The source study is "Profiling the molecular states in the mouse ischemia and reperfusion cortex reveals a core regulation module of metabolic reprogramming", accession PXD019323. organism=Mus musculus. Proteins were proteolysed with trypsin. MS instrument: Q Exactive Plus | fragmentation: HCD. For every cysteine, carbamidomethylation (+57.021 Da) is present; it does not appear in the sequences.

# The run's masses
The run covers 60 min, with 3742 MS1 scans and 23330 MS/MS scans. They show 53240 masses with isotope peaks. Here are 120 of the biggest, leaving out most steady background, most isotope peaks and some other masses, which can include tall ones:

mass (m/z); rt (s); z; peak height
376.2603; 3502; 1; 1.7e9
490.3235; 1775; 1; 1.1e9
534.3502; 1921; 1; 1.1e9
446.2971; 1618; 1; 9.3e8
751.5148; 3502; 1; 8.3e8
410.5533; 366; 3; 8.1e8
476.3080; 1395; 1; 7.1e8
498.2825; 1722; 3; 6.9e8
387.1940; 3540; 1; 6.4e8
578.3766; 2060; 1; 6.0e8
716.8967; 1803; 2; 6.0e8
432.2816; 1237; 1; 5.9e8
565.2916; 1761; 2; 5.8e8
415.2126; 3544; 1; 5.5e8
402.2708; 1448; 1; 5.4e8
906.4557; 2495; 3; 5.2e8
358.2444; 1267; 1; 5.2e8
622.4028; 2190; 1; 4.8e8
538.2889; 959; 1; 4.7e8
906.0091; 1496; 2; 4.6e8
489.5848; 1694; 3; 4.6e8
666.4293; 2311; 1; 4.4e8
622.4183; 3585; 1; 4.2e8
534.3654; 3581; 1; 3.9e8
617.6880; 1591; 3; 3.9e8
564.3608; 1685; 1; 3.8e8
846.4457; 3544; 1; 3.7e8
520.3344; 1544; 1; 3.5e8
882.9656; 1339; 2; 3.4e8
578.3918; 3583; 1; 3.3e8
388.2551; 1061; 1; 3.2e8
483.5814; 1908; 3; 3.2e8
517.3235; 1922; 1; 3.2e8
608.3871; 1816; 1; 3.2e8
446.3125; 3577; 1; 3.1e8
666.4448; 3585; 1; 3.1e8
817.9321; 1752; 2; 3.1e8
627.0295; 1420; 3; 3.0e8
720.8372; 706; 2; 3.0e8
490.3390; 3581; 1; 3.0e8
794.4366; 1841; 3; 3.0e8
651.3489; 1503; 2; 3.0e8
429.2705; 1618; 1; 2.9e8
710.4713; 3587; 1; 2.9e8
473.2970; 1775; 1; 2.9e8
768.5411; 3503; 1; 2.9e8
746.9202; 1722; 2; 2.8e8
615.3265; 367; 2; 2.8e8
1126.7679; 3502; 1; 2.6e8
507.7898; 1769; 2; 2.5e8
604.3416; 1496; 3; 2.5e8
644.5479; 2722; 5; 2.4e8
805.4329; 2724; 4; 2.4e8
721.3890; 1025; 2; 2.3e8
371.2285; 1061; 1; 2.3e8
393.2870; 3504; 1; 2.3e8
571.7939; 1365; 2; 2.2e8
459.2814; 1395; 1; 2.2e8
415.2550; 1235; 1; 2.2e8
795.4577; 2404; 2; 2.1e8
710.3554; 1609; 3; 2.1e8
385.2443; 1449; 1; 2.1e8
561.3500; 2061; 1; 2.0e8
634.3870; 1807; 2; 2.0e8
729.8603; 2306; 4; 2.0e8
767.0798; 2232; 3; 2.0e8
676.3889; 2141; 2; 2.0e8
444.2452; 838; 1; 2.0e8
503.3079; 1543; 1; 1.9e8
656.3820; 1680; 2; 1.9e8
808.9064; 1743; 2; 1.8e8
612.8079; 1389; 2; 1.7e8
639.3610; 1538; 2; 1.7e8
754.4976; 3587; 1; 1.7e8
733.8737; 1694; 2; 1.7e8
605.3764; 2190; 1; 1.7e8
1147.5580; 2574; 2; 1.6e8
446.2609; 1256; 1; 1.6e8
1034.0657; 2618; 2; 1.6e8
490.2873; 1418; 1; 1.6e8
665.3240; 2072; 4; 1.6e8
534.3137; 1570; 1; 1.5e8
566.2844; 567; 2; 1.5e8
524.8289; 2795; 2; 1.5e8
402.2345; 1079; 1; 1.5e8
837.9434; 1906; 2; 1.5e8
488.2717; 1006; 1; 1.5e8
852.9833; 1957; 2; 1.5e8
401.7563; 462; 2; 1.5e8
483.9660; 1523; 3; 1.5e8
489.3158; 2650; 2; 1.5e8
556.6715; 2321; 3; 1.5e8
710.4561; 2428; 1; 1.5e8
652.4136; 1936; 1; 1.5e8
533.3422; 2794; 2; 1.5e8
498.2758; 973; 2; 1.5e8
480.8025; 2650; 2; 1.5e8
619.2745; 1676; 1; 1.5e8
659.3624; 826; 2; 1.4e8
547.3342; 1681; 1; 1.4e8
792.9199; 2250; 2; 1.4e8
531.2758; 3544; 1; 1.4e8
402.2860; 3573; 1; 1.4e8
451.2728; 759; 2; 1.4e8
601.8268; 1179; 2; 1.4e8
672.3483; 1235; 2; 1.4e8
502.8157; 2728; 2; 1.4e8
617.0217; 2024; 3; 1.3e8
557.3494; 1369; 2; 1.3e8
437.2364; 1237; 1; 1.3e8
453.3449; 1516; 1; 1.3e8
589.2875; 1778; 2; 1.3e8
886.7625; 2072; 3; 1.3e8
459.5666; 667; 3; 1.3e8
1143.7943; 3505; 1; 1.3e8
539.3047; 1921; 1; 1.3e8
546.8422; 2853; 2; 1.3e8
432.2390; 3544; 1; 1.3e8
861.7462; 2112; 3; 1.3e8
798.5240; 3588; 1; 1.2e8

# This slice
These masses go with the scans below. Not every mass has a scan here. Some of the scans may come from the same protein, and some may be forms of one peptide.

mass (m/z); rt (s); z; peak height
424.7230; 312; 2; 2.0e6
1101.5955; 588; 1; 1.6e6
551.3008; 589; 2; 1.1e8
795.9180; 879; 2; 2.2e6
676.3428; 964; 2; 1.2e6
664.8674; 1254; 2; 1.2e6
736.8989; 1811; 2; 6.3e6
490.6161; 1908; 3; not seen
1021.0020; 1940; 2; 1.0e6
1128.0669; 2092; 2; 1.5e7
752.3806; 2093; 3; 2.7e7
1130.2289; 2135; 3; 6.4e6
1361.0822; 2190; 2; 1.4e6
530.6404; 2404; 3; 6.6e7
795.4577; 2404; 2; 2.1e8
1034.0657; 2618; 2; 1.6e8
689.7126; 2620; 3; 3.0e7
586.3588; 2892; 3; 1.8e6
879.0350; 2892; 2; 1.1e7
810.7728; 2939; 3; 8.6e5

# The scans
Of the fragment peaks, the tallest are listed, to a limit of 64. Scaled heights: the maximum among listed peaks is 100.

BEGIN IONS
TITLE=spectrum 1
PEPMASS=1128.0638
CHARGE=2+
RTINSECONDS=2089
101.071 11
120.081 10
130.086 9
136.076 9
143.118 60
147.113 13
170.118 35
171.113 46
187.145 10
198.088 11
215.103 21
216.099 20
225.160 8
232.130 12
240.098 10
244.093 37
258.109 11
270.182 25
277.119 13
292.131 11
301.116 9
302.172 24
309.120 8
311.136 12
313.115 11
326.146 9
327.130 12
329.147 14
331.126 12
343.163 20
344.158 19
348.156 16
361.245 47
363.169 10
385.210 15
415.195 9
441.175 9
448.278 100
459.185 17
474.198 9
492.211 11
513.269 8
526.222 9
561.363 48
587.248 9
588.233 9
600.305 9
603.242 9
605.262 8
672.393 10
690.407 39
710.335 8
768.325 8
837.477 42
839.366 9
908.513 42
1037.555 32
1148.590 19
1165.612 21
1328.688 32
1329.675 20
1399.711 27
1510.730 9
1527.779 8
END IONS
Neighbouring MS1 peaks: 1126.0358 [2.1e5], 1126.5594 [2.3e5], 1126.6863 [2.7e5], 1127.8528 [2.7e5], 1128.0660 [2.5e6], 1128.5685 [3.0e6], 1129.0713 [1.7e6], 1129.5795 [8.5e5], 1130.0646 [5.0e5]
Fragment annotation: 147.113 y1 +K, 361.245 y2 +K[hydroxyisobutyryl], 448.278 y3 +S, 561.363 y4 +I, 690.407 y5 +E, 837.477 y6 +F, 908.513 y7 +A, 1037.555 y8 +E, 1165.612 y9 +Q, 1328.688 y10 +Y, 1399.711 y11 +A, 1527.779 y12 +Q, 171.113 b2 +GI, 270.182 b3 +V, 385.210 b4 +D, 513.269 b5 +Q, 600.305 b6 +S, 130.086 y1-NH3, 672.393 y5-H2O, 1148.590 y9-NH3, 143.118 a2, 198.088 int. QS-H2O, 215.103 int. VD, 216.099 int. QS, 240.098 int. QE-H2O, 244.093 int. DQ, 258.109 int. QE, 277.119 int. FE, 292.131 int. YQ, 302.172 int. SK[hydroxyisobutyryl], 311.136 int. QEA-H2O, 313.115 int. DQS-H2O, 326.146 int. QSQ-H2O, 329.147 int. QEA, 331.126 int. DQS, 343.163 int. VDQ, 344.158 int. QSQ, 348.156 int. EAF, 363.169 int. QAY, 415.195 int. SQQA, 459.185 int. DQSQ, 492.211 int. AYQE, 101.071 imm(Q), 120.081 imm(F), 136.076 imm(Y)
Likeliest peptide: GIVDQSQQAYQEAFEISK[hydroxyisobutyryl]K (probable, 90%)
From: 14-3-3 protein zeta/delta (Ywhaz, P63101)

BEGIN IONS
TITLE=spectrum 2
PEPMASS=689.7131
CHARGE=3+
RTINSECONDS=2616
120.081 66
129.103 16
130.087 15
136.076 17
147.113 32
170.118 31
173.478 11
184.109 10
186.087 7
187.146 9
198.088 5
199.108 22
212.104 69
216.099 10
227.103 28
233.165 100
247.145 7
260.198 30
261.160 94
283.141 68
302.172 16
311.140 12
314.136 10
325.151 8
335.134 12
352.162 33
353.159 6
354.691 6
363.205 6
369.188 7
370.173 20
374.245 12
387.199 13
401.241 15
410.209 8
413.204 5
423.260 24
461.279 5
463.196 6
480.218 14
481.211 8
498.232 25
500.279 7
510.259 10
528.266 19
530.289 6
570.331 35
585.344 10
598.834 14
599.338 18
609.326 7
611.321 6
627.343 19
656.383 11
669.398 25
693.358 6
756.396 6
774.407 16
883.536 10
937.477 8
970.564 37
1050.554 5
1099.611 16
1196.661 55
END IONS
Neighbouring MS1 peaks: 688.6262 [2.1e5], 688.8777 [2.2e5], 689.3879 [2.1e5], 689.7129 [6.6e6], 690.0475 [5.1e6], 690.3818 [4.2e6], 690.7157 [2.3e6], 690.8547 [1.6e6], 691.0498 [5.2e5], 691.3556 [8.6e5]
Fragment annotation: 147.113 y1 +K, 260.198 y2 +L, 423.260 y3 +Y, 570.331 y4 +F, 669.398 y5 +V, 883.536 y6 +K[hydroxyisobutyryl], 970.564 y7 +S, 1099.611 y8 +E, 1196.661 y9 +P, 598.834 y9^2, 261.160 b2 +FL, 374.245 b3 +I, 585.344 b5 +PN, 656.383 b6 +A, 129.103 y1-H2O, 130.087 y1-NH3, 233.165 a2, 184.109 int. PN-CO, 186.087 int. NA, 198.088 int. SQ-H2O, 199.108 int. PE-CO, 212.104 int. PN, 216.099 int. SQ, 227.103 int. PE, 247.145 int. VF, 283.141 int. PNA, 302.172 int. SK[hydroxyisobutyryl], 311.140 int. FY, 314.136 int. PES, 370.173 int. PNAS, 401.241 int. SK[hydroxyisobutyryl]V, 410.209 int. VFY, 461.279 int. K[hydroxyisobutyryl]VF, 498.232 int. PNASQ, 528.266 int. PESK[hydroxyisobutyryl], 774.407 int. PESK[hydroxyisobutyryl]VF, 120.081 imm(F), 136.076 imm(Y), 599.338 y9^2 isotope
Likeliest peptide: FLIPNASQPESK[hydroxyisobutyryl]VFYLK (probable, 90%)
From: 14-3-3 protein zeta/delta (Ywhaz, P63101)

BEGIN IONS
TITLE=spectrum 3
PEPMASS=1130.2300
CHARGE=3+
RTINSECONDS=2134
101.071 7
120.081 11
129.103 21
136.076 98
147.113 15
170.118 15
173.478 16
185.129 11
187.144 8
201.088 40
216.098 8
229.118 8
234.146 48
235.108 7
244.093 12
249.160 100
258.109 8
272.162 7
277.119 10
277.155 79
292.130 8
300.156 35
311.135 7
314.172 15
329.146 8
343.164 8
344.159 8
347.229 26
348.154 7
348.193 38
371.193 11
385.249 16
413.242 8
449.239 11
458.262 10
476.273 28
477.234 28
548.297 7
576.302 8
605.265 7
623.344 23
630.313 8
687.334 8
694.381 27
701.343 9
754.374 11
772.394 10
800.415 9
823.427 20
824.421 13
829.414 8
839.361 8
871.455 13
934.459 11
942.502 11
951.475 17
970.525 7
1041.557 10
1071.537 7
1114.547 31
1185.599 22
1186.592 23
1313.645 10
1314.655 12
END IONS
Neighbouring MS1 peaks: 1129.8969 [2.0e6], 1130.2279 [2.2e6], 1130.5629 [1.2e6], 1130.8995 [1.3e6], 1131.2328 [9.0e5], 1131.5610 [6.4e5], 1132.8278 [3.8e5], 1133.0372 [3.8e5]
Fragment annotation: 147.113 y1 +K, 234.146 y2 +S, 347.229 y3 +I, 476.273 y4 +E, 623.344 y5 +F, 694.381 y6 +A, 823.427 y7 +E, 951.475 y8 +Q, 1114.547 y9 +Y, 1185.599 y10 +A, 1313.645 y11 +Q, 277.155 b2 +YL, 348.193 b3 +A, 477.234 b4 +E, 576.302 b5 +V, 129.103 y1-H2O, 458.262 y4-H2O, 934.459 y8-NH3, 800.415 b15-NH3^2, 249.160 a2, 449.239 a4, 185.129 int. LA, 201.088 int. AE, 216.098 int. QS, 229.118 int. EV, 235.108 int. AY, 244.093 int. DQ, 258.109 int. QE, 277.119 int. FE, 292.130 int. YQ, 300.156 int. AEV, 311.135 int. QEA-H2O, 314.172 int. LAE, 329.146 int. QEA, 343.164 int. VDQ, 344.159 int. QSQ, 348.154 int. EAF, 371.193 int. AEVA, 413.242 int. LAEV, 101.071 imm(Q), 120.081 imm(F), 136.076 imm(Y), 1186.592 y10 isotope, 1314.655 y11 isotope
Likeliest peptide: YLAEVAAGDDK[hydroxyisobutyryl]KGIVDQSQQAYQEAFEISK at M+1 (uncertain, 40%); else YLAEVAAGDDKK[hydroxyisobutyryl]GIVDQSQQAYQEAFEISK at M+1 (outside chance, 30%); else something else (outside chance, 30%)
Too few site-determining ions to place the modification firmly.
From: 14-3-3 protein zeta/delta (Ywhaz, P63101), if the peptide is right

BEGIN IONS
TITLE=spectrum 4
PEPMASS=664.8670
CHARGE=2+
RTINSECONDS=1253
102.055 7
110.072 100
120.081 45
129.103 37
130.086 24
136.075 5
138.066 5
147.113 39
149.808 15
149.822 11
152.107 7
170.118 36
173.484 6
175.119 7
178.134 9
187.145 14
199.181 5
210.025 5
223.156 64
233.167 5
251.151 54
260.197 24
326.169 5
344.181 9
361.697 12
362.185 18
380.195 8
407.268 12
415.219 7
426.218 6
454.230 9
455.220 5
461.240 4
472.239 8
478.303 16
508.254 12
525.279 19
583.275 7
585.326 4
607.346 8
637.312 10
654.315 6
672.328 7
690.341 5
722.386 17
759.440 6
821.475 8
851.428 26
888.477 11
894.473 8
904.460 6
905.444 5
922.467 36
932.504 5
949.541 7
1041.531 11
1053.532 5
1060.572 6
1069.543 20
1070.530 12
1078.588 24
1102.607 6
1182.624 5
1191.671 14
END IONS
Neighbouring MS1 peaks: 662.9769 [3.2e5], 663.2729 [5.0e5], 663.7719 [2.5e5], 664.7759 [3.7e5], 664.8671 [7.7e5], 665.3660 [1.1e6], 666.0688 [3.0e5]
Fragment annotation: 147.113 y1 +K, 260.197 y2 +L, 407.268 y3 +F, 478.303 y4 +A, 607.346 y5 +E, 821.475 y6 +K[hydroxyisobutyryl], 949.541 y7 +Q, 1078.588 y8 +E, 1191.671 y9 +L, 251.151 b2 +HL, 380.195 b3 +E, 508.254 b4 +Q, 722.386 b5 +K[hydroxyisobutyryl], 361.697 b5^2, 851.428 b6 +E, 426.218 b6^2, 922.467 b7 +A, 1069.543 b8 +F, 1182.624 b9 +L, 129.103 y1-H2O, 130.086 y1-NH3, 932.504 y7-NH3, 1060.572 y8-H2O, 362.185 b3-H2O, 904.460 b7-H2O, 905.444 b7-NH3, 223.156 a2, 894.473 a7, 344.181 int. K[hydroxyisobutyryl]E, 415.219 int. K[hydroxyisobutyryl]EA, 454.230 int. EQK[hydroxyisobutyryl]-H2O, 461.240 int. EAFL, 472.239 int. EQK[hydroxyisobutyryl], 585.326 int. LEQK[hydroxyisobutyryl], 102.055 imm(E), 110.072 imm(H), 120.081 imm(F)
Likeliest peptide: HLEQK[hydroxyisobutyryl]EAFLK (probable, 90%)
From: Kalirin (Kalrn, A2CG49) (or a close relative)

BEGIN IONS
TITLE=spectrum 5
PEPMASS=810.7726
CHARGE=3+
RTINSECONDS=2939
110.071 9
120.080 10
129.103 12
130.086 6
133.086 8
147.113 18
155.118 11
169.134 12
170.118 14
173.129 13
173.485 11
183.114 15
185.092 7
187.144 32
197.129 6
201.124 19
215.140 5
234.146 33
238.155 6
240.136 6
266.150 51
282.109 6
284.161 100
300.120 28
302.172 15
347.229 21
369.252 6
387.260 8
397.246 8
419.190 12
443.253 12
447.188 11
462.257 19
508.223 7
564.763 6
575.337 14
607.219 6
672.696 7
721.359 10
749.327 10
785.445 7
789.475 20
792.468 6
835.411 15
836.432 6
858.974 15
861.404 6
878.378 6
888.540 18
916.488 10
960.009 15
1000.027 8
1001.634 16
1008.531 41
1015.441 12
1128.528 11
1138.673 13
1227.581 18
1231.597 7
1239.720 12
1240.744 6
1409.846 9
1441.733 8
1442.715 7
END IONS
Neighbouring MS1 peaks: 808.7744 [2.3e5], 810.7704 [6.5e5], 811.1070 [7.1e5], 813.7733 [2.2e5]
Fragment annotation: 147.113 y1 +K, 234.146 y2 +S, 347.229 y3 +L, 462.257 y4 +D, 575.337 y5 +L, 789.475 y6 +K[hydroxyisobutyryl], 888.540 y7 +V, 1001.634 y8 +L, 1138.673 y9 +H, 1239.720 y10 +T, 1409.846 y12 +GL, 785.445 y13^2 +C, 858.974 y14^2 +F, 916.488 y15^2 +D, 960.009 y16^2 +S, 1008.531 y17^2 +P, 201.124 b2 +LS, 302.172 b3 +T, 129.103 y1-H2O, 130.086 y1-NH3, 1000.027 y17-NH3^2, 183.114 b2-H2O, 284.161 b3-H2O, 397.246 b4-H2O, 173.129 a2, 185.092 int. PS, 187.144 int. TL-CO, 197.129 int. TL-H2O, 215.140 int. TL, 282.109 int. PSD-H2O, 300.120 int. PSD, 443.253 int. K[hydroxyisobutyryl]LD, 447.188 int. PSDF, 607.219 int. PSDFC, 110.071 imm(H), 120.080 imm(F)
Likeliest peptide: LSTLPSDFCGLTHLVK[hydroxyisobutyryl]LDLSK (probable, 90%)
From: Leucine-rich repeat-containing protein 59 (Lrrc59, Q922Q8)

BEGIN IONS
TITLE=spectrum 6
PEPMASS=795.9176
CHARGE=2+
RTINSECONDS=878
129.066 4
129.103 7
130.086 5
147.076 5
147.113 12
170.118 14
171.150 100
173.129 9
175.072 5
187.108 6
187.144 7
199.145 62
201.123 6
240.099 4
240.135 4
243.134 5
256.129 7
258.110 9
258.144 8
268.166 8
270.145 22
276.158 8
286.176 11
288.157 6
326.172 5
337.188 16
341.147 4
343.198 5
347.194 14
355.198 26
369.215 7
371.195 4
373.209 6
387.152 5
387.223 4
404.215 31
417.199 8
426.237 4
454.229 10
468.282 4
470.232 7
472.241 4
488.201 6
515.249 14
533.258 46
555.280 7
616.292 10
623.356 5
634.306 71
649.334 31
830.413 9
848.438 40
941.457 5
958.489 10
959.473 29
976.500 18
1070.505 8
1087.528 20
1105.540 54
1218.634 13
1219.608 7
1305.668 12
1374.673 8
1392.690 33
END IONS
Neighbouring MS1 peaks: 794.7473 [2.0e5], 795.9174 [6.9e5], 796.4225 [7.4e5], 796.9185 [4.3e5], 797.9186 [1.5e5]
Fragment annotation: 147.113 y1 +K, 276.158 y2 +E, 347.194 y3 +A, 404.215 y4 +G, 533.258 y5 +E, 634.306 y6 +T, 848.438 y7 +K[hydroxyisobutyryl], 976.500 y8 +Q, 1105.540 y9 +E, 1218.634 y10 +I, 1305.668 y11 +S, 1392.690 y12 +S, 199.145 b2 +VV, 286.176 b3 +S, 373.209 b4 +S, 129.103 y1-H2O, 130.086 y1-NH3, 258.144 y2-H2O, 515.249 y5-H2O, 616.292 y6-H2O, 958.489 y8-H2O, 959.473 y8-NH3, 1087.528 y9-H2O, 1374.673 y12-H2O, 268.166 b3-H2O, 355.198 b4-H2O, 468.282 b5-H2O, 649.334 b12-H2O^2, 171.150 a2, 129.066 int. GA, 147.076 int. SS-CO, 173.129 int. SI-CO, 175.072 int. SS, 187.108 int. VS, 201.123 int. SI, 240.099 int. EQ-H2O, 243.134 int. IE, 258.110 int. EQ, 270.145 int. SSI-H2O, 288.157 int. SSI, 343.198 int. QK[hydroxyisobutyryl], 371.195 int. IEQ, 387.152 int. EGAE, 387.223 int. VSSI, 417.199 int. SSIE, 454.229 int. EQK[hydroxyisobutyryl]-H2O, 472.241 int. EQK[hydroxyisobutyryl]
Likeliest peptide: VVSSIEQK[hydroxyisobutyryl]TEGAEK (probable, 90%)
From: 14-3-3 protein zeta/delta (Ywhaz, P63101)

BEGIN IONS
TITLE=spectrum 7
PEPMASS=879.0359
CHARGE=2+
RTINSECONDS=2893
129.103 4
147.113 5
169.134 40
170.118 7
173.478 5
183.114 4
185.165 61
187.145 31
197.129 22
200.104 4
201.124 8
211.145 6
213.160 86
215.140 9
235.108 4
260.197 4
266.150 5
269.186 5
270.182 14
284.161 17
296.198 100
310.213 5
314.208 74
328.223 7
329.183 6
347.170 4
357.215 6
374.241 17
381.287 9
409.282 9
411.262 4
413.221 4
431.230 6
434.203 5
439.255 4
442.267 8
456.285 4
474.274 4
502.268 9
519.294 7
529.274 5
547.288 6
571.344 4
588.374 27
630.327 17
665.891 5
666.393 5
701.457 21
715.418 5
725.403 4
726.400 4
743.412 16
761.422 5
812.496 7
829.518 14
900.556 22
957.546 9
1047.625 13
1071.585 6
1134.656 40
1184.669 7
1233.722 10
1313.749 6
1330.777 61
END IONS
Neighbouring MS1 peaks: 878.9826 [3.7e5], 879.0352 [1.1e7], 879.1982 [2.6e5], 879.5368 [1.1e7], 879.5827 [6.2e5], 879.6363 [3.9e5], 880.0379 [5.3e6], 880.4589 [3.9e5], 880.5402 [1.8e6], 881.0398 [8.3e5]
Fragment annotation: 147.113 y1 +K, 260.197 y2 +L, 374.241 y3 +N, 588.374 y4 +K[hydroxyisobutyryl], 701.457 y5 +L, 829.518 y6 +Q, 900.556 y7 +A, 1047.625 y8 +F, 1134.656 y9 +S, 1233.722 y10 +V, 1330.777 y11 +P, 665.891 y11^2, 213.160 b2 +LV, 314.208 b3 +T, 129.103 y1-H2O, 357.215 y3-NH3, 571.344 y4-NH3, 812.496 y6-NH3, 442.267 y7-NH3^2, 1313.749 y11-NH3, 296.198 b3-H2O, 409.282 b4-H2O, 185.165 a2, 169.134 int. PV-CO, 183.114 int. VT-H2O, 187.145 int. TL-CO, 197.129 int. PV, 200.104 int. AQ, 201.124 int. VT, 211.145 int. LP, 215.140 int. TL, 235.108 int. SF, 266.150 int. PVS-H2O, 284.161 int. PVS, 310.213 int. LPV, 328.223 int. LK[hydroxyisobutyryl], 329.183 int. K[hydroxyisobutyryl]N, 347.170 int. FAQ, 411.262 int. VTLP, 431.230 int. PVSF, 434.203 int. SFAQ, 456.285 int. QLK[hydroxyisobutyryl], 502.268 int. PVSFA, 630.327 int. PVSFAQ, 666.393 y11^2 isotope
Likeliest peptide: LVTLPVSFAQLK[hydroxyisobutyryl]NLK (probable, 90%)
From: Leucine-rich repeat-containing protein 59 (Lrrc59, Q922Q8)

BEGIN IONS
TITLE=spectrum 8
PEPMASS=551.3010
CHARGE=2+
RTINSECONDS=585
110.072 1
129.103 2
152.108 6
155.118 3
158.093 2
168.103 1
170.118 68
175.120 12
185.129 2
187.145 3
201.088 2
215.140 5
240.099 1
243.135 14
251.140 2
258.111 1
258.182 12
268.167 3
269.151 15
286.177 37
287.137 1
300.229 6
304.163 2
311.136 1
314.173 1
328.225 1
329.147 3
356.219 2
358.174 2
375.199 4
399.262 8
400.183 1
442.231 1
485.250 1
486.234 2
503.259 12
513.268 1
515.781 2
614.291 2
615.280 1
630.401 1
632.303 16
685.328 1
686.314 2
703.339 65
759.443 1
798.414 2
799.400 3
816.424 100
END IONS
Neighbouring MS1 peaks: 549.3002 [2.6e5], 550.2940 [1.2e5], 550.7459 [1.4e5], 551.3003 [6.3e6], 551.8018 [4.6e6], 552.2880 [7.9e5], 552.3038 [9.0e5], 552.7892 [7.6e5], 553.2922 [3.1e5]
Fragment annotation: 175.120 y1 +R, 304.163 y2 +E, 375.199 y3 +A, 503.259 y4 +Q, 632.303 y5 +E, 703.339 y6 +A, 816.424 y7 +L, 515.781 y8^2 +K[hydroxyisobutyryl], 286.177 b2 +AK[hydroxyisobutyryl], 399.262 b3 +L, 158.093 y1-NH3, 287.137 y2-NH3, 358.174 y3-NH3, 485.250 y4-H2O, 486.234 y4-NH3, 614.291 y5-H2O, 615.280 y5-NH3, 685.328 y6-H2O, 686.314 y6-NH3, 798.414 y7-H2O, 799.400 y7-NH3, 268.167 b2-H2O, 269.151 b2-NH3, 258.182 a2, 185.129 int. LA, 201.088 int. AE, 240.099 int. EQ-H2O, 258.111 int. EQ, 300.229 int. K[hydroxyisobutyryl]L-CO, 311.136 int. AEQ-H2O, 314.173 int. LAE, 328.225 int. K[hydroxyisobutyryl]L, 329.147 int. AEQ, 400.183 int. AEQA, 442.231 int. LAEQ
Likeliest peptide: AK[hydroxyisobutyryl]LAEQAER (probable, 90%)
From: 14-3-3 protein zeta/delta (Ywhaz, P63101) (or a close relative)

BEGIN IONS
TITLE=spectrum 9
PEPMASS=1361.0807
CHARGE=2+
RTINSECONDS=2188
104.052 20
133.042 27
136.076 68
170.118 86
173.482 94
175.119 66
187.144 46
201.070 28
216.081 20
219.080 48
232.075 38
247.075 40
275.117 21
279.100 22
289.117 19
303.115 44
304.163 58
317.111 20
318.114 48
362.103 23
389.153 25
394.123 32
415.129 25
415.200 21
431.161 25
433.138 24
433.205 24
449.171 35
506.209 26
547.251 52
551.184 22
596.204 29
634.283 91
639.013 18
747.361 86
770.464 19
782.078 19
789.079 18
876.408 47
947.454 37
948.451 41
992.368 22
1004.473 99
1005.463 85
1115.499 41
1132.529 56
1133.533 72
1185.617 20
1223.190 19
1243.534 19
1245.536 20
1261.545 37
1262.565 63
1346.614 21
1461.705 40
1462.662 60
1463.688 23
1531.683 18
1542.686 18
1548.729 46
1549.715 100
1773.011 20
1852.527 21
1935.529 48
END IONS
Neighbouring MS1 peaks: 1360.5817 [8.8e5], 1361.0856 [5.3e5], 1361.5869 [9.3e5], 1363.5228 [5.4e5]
Fragment annotation: 175.119 y1 +R, 304.163 y2 +E, 433.205 y3 +E, 547.251 y4 +N, 634.283 y5 +S, 747.361 y6 +L, 876.408 y7 +E, 947.454 y8 +A, 1004.473 y9 +G, 1132.529 y10 +Q, 1261.545 y11 +E, 1461.705 y13 +VT, 1548.729 y14 +S, 279.100 b2 +YD, 394.123 b3 +D, 596.204 b5 +MA, 415.200 y3-H2O, 1115.499 y10-NH3, 1243.534 y11-H2O, 1531.683 y14-NH3, 219.080 int. DM-CO, 232.075 int. AC, 247.075 int. DM, 303.115 int. AAC, 318.114 int. DMA, 362.103 int. DDM, 389.153 int. DMAA, 433.138 int. DDMA, 506.209 int. CMK[hydroxyisobutyryl], 104.052 imm(M), 133.042 imm(C(cam)), 136.076 imm(Y), 948.451 y8 isotope, 1133.533 y10 isotope
Likeliest peptide: YDDMAACMK[hydroxyisobutyryl]SVTEQGAELSNEER at M+1 (probable, 90%)
From: 14-3-3 protein zeta/delta (Ywhaz, P63101)

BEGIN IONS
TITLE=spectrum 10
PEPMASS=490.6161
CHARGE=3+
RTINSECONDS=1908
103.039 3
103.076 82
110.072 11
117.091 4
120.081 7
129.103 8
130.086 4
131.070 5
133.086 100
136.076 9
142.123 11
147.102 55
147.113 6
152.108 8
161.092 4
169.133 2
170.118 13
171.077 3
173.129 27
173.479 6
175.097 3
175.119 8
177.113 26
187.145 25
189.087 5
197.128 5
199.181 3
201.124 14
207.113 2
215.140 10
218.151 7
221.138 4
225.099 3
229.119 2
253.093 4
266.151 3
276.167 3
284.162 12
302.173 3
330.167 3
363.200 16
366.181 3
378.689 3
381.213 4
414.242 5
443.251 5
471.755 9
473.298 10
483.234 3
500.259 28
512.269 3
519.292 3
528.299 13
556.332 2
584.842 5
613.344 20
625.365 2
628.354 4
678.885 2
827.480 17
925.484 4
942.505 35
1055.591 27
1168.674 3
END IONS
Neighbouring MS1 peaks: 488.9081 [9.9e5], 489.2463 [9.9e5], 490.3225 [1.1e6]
Fragment annotation: 175.119 y1 +R, 276.167 y2 +T, 363.200 y3 +S, 500.259 y4 +H, 613.344 y5 +L, 827.480 y6 +K[hydroxyisobutyryl], 414.242 y6^2, 942.505 y7 +D, 471.755 y7^2, 1055.591 y8 +L, 528.299 y8^2, 1168.674 y9 +L, 584.842 y9^2, 628.354 y10^2 +S, 678.885 y11^2 +T, 215.140 b2 +IT, 302.173 b3 +S, 483.234 y4-NH3, 925.484 y7-NH3, 519.292 y8-H2O^2, 197.128 b2-H2O, 284.162 b3-H2O, 625.365 b6-H2O, 187.145 a2, 443.251 int. LDK[hydroxyisobutyryl], 110.072 imm(H)
Likeliest peptide: ITSLLDK[hydroxyisobutyryl]LHSTR (probable, 90%)
From: Kalirin (Kalrn, A2CG49)

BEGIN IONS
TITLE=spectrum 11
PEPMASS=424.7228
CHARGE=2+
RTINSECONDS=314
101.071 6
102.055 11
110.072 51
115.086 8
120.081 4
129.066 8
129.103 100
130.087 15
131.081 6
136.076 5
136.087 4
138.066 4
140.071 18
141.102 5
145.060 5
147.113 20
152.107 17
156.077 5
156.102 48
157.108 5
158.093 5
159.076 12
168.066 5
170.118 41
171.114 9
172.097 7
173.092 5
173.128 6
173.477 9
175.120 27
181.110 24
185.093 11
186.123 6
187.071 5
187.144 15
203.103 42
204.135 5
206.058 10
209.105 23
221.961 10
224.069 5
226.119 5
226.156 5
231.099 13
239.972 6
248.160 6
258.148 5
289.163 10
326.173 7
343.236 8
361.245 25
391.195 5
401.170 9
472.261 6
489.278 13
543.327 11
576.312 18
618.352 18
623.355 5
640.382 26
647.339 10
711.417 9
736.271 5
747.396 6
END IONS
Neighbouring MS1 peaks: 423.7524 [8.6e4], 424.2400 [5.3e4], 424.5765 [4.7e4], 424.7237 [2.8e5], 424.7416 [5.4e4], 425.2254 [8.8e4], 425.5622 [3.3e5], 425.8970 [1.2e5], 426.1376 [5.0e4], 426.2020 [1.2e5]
Fragment annotation: 147.113 y1 +K, 361.245 y2 +K[hydroxyisobutyryl], 618.352 y5 +GAE, 747.396 y6 +E, 231.099 b2 +TE, 129.103 y1-H2O, 130.087 y1-NH3, 343.236 y2-H2O, 543.327 y4-H2O, 203.103 a2, 102.055 imm(E)
Likeliest peptide: TEGAEK[hydroxyisobutyryl]K (favoured, 70%); else something else (outside chance, 30%)
From: 14-3-3 protein zeta/delta (Ywhaz, P63101), if the peptide is right

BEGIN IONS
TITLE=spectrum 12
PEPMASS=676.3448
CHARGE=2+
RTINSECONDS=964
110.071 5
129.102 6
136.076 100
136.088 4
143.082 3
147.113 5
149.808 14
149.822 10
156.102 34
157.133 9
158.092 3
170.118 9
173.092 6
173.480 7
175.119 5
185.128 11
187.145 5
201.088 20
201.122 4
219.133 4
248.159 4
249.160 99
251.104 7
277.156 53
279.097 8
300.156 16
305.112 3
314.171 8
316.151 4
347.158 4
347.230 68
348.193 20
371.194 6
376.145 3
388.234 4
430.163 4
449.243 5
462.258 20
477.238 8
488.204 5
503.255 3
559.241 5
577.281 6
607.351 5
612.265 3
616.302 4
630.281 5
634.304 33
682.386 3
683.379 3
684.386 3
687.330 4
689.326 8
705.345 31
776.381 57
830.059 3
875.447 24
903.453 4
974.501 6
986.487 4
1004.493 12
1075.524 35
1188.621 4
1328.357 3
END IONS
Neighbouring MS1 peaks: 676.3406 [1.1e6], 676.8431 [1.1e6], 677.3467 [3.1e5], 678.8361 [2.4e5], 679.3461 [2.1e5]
Fragment annotation: 147.113 y1 +K, 347.230 y2 +K[Lactyl], 462.258 y3 +D, 577.281 y4 +D, 634.304 y5 +G, 705.345 y6 +A, 776.381 y7 +A, 875.447 y8 +V, 1004.493 y9 +E, 1075.524 y10 +A, 1188.621 y11 +L, 277.156 b2 +YL, 348.193 b3 +A, 477.238 b4 +E, 129.102 y1-H2O, 616.302 y5-H2O, 687.330 y6-H2O, 986.487 y9-H2O, 249.160 a2, 449.243 a4, 143.082 int. AA, 157.133 int. LA-CO, 173.092 int. AE-CO, 185.128 int. LA, 201.088 int. AE, 300.156 int. AEV, 314.171 int. LAE, 316.151 int. DK[Lactyl], 371.194 int. AEVA, 488.204 int. GDDK[Lactyl], 136.076 imm(Y)
Likeliest peptide: YLAEVAAGDDK[Lactyl]K (probable, 90%)
From: 14-3-3 protein zeta/delta (Ywhaz, P63101)

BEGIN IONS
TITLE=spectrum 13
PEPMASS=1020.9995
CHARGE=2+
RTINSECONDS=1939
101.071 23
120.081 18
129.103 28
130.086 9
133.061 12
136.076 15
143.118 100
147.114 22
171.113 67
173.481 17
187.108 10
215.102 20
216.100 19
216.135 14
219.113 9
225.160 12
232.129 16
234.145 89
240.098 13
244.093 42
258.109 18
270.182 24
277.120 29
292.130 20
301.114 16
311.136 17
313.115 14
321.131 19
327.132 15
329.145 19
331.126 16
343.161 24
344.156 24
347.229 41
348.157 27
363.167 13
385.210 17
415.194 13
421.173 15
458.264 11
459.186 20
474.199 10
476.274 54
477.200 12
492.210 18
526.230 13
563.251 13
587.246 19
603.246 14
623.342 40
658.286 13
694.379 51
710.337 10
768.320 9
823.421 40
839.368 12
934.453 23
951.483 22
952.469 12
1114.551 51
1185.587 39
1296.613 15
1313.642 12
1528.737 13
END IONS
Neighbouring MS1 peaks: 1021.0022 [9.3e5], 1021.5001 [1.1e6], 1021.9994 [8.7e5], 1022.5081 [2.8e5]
Against scan 1, the neutral mass is about 214.13 Da lighter. The peaks in common include that scan's b2, b3, b4 and y1. Shifted by that mass: that scan's y3 to 234.145 (y2 here), y4 to 347.229 (y3 here), y5 to 476.274 (y4 here), y6 to 623.342 (y5 here), y7 to 694.379 (y6 here).
Fragment annotation: 147.114 y1 +K, 234.145 y2 +S, 347.229 y3 +I, 476.274 y4 +E, 623.342 y5 +F, 694.379 y6 +A, 823.421 y7 +E, 951.483 y8 +Q, 1114.551 y9 +Y, 1185.587 y10 +A, 1313.642 y11 +Q, 1528.737 y13 +SQ, 171.113 b2 +GI, 270.182 b3 +V, 385.210 b4 +D, 129.103 y1-H2O, 130.086 y1-NH3, 216.135 y2-H2O, 458.264 y4-H2O, 934.453 y8-NH3, 1296.613 y11-NH3, 143.118 a2, 187.108 int. VD-CO, 215.102 int. VD, 216.100 int. QS, 219.113 int. AF, 240.098 int. QE-H2O, 244.093 int. DQ, 258.109 int. QE, 277.120 int. FE, 292.130 int. YQ, 311.136 int. QEA-H2O, 313.115 int. DQS-H2O, 329.145 int. QEA, 331.126 int. DQS, 343.161 int. VDQ, 344.156 int. QSQ, 348.157 int. EAF, 363.167 int. QAY, 415.194 int. SQQA, 421.173 int. YQE, 459.186 int. DQSQ, 477.200 int. EAFE, 492.210 int. AYQE, 101.071 imm(Q), 120.081 imm(F), 136.076 imm(Y)
Likeliest peptide: GIVDQSQQAYQEAFEISK (secure, 99%)
From: 14-3-3 protein zeta/delta (Ywhaz, P63101)

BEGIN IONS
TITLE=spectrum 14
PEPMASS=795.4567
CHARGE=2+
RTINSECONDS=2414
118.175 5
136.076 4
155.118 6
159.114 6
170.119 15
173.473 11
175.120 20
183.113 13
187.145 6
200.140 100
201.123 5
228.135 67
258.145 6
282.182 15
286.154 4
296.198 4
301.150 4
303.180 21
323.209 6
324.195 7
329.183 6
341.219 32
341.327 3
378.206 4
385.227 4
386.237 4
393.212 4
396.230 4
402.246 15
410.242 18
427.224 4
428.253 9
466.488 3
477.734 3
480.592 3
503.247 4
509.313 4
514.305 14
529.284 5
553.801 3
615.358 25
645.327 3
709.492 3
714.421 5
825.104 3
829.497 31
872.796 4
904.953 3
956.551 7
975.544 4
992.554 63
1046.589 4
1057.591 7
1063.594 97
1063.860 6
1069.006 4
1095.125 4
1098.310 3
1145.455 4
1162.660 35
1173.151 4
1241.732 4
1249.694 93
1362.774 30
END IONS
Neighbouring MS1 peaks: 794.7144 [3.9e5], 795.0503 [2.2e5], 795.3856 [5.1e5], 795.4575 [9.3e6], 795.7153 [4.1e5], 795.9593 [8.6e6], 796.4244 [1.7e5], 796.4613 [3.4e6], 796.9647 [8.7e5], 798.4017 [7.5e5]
Fragment annotation: 175.120 y1 +R, 303.180 y3 +GA, 402.246 y4 +V, 615.358 y6 +NV, 829.497 y7 +K[hydroxyisobutyryl], 992.554 y8 +Y, 1063.594 y9 +A, 1162.660 y10 +V, 1249.694 y11 +S, 1362.774 y12 +L, 228.135 b2 +NL, 341.219 b3 +L, 428.253 b4 +S, 975.544 b8, 286.154 y3-NH3, 323.209 b3-H2O, 324.195 b3-NH3, 410.242 b4-H2O, 509.313 b5-H2O, 200.140 a2, 183.113 int. LS-H2O, 201.123 int. LS, 258.145 int. SVA, 329.183 int. K[hydroxyisobutyryl]N, 378.206 int. YK[hydroxyisobutyryl], 136.076 imm(Y)
Likeliest peptide: NLLSVAYK[hydroxyisobutyryl]NVVGAR (probable, 90%)
From: 14-3-3 protein zeta/delta (Ywhaz, P63101) (or a close relative)

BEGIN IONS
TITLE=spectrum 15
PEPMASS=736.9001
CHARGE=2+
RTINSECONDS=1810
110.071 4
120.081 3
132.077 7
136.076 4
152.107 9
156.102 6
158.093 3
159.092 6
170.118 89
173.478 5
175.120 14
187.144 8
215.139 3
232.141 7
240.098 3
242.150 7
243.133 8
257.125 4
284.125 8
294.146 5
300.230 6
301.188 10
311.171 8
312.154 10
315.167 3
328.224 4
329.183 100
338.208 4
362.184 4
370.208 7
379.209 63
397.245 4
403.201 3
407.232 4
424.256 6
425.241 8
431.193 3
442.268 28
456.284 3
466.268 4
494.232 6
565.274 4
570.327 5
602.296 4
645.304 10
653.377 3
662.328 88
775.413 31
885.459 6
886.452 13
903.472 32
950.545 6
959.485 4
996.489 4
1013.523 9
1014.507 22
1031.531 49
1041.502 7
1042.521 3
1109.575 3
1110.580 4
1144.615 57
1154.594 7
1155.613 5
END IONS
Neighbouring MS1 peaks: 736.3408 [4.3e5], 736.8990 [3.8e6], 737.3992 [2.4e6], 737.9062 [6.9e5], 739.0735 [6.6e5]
Fragment annotation: 175.120 y1 +R, 232.141 y2 +G, 379.209 y3 +F, 565.274 y5 +AD, 662.328 y6 +P, 775.413 y7 +L, 903.472 y8 +Q, 1031.531 y9 +Q, 1144.615 y10 +L, 329.183 b2 +NK[hydroxyisobutyryl], 442.268 b3 +L, 570.327 b4 +Q, 158.093 y1-NH3, 362.184 y3-NH3, 645.304 y6-NH3, 885.459 y8-H2O, 886.452 y8-NH3, 1013.523 y9-H2O, 1014.507 y9-NH3, 311.171 b2-H2O, 312.154 b2-NH3, 424.256 b3-H2O, 425.241 b3-NH3, 301.188 a2, 242.150 int. LQ, 257.125 int. QQ, 284.125 int. PAD, 300.230 int. K[hydroxyisobutyryl]L-CO, 328.224 int. K[hydroxyisobutyryl]L, 370.208 int. LQQ, 431.193 int. PADF, 456.284 int. K[hydroxyisobutyryl]LQ, 120.081 imm(F)
Likeliest peptide: NK[hydroxyisobutyryl]LQQLPADFGR (probable, 90%)
From: Leucine-rich repeat-containing protein 59 (Lrrc59, Q922Q8)

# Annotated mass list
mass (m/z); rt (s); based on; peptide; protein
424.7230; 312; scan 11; TEGAEK[hydroxyisobutyryl]K (uncertain); Ywhaz, if the peptide is right
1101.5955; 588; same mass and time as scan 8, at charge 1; AK[hydroxyisobutyryl]LAEQAER; Ywhaz (or a close relative)
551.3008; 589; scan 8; AK[hydroxyisobutyryl]LAEQAER; Ywhaz (or a close relative)
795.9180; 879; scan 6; VVSSIEQK[hydroxyisobutyryl]TEGAEK; Ywhaz
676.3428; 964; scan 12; YLAEVAAGDDK[Lactyl]K; Ywhaz
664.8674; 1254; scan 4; HLEQK[hydroxyisobutyryl]EAFLK; Kalrn (or a close relative)
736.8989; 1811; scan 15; NK[hydroxyisobutyryl]LQQLPADFGR; Lrrc59
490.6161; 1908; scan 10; ITSLLDK[hydroxyisobutyryl]LHSTR; Kalrn
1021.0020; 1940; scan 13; GIVDQSQQAYQEAFEISK; Ywhaz
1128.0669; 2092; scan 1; GIVDQSQQAYQEAFEISK[hydroxyisobutyryl]K; Ywhaz
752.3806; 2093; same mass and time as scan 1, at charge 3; GIVDQSQQAYQEAFEISK[hydroxyisobutyryl]K; Ywhaz
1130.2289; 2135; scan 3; YLAEVAAGDDK[hydroxyisobutyryl]KGIVDQSQQAYQEAFEISK at M+1 (only a guess); Ywhaz, if the peptide is right
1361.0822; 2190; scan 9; YDDMAACMK[hydroxyisobutyryl]SVTEQGAELSNEER at M+1; Ywhaz
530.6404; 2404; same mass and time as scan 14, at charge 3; NLLSVAYK[hydroxyisobutyryl]NVVGAR; Ywhaz (or a close relative)
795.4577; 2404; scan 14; NLLSVAYK[hydroxyisobutyryl]NVVGAR; Ywhaz (or a close relative)
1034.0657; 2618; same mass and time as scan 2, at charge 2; FLIPNASQPESK[hydroxyisobutyryl]VFYLK; Ywhaz
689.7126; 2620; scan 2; FLIPNASQPESK[hydroxyisobutyryl]VFYLK; Ywhaz
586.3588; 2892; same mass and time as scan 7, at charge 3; LVTLPVSFAQLK[hydroxyisobutyryl]NLK; Lrrc59
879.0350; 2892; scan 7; LVTLPVSFAQLK[hydroxyisobutyryl]NLK; Lrrc59
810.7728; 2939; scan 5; LSTLPSDFCGLTHLVK[hydroxyisobutyryl]LDLSK; Lrrc59

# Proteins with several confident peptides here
- Scans 1, 2, 6, 8, 9, 12, 13 and 14: 8 peptides of 14-3-3 protein zeta/delta (Ywhaz, P63101). These scans cover residues 10-55, 61-74, 104-120 and 128-158 of its 245 residues. 2 of the peptides could also come from a close relative. Scans 3 and 11 may belong here too.
- Scans 4 and 10: 2 peptides of Kalirin (Kalrn, A2CG49). These scans cover residues 263-274 and 1028-1037 of its 2964 residues. 1 of the peptides could also come from a close relative.
- Scans 5, 7 and 15: 3 peptides of Leucine-rich repeat-containing protein 59 (Lrrc59, Q922Q8). These scans cover residues 51-83 and 97-111 of its 307 residues.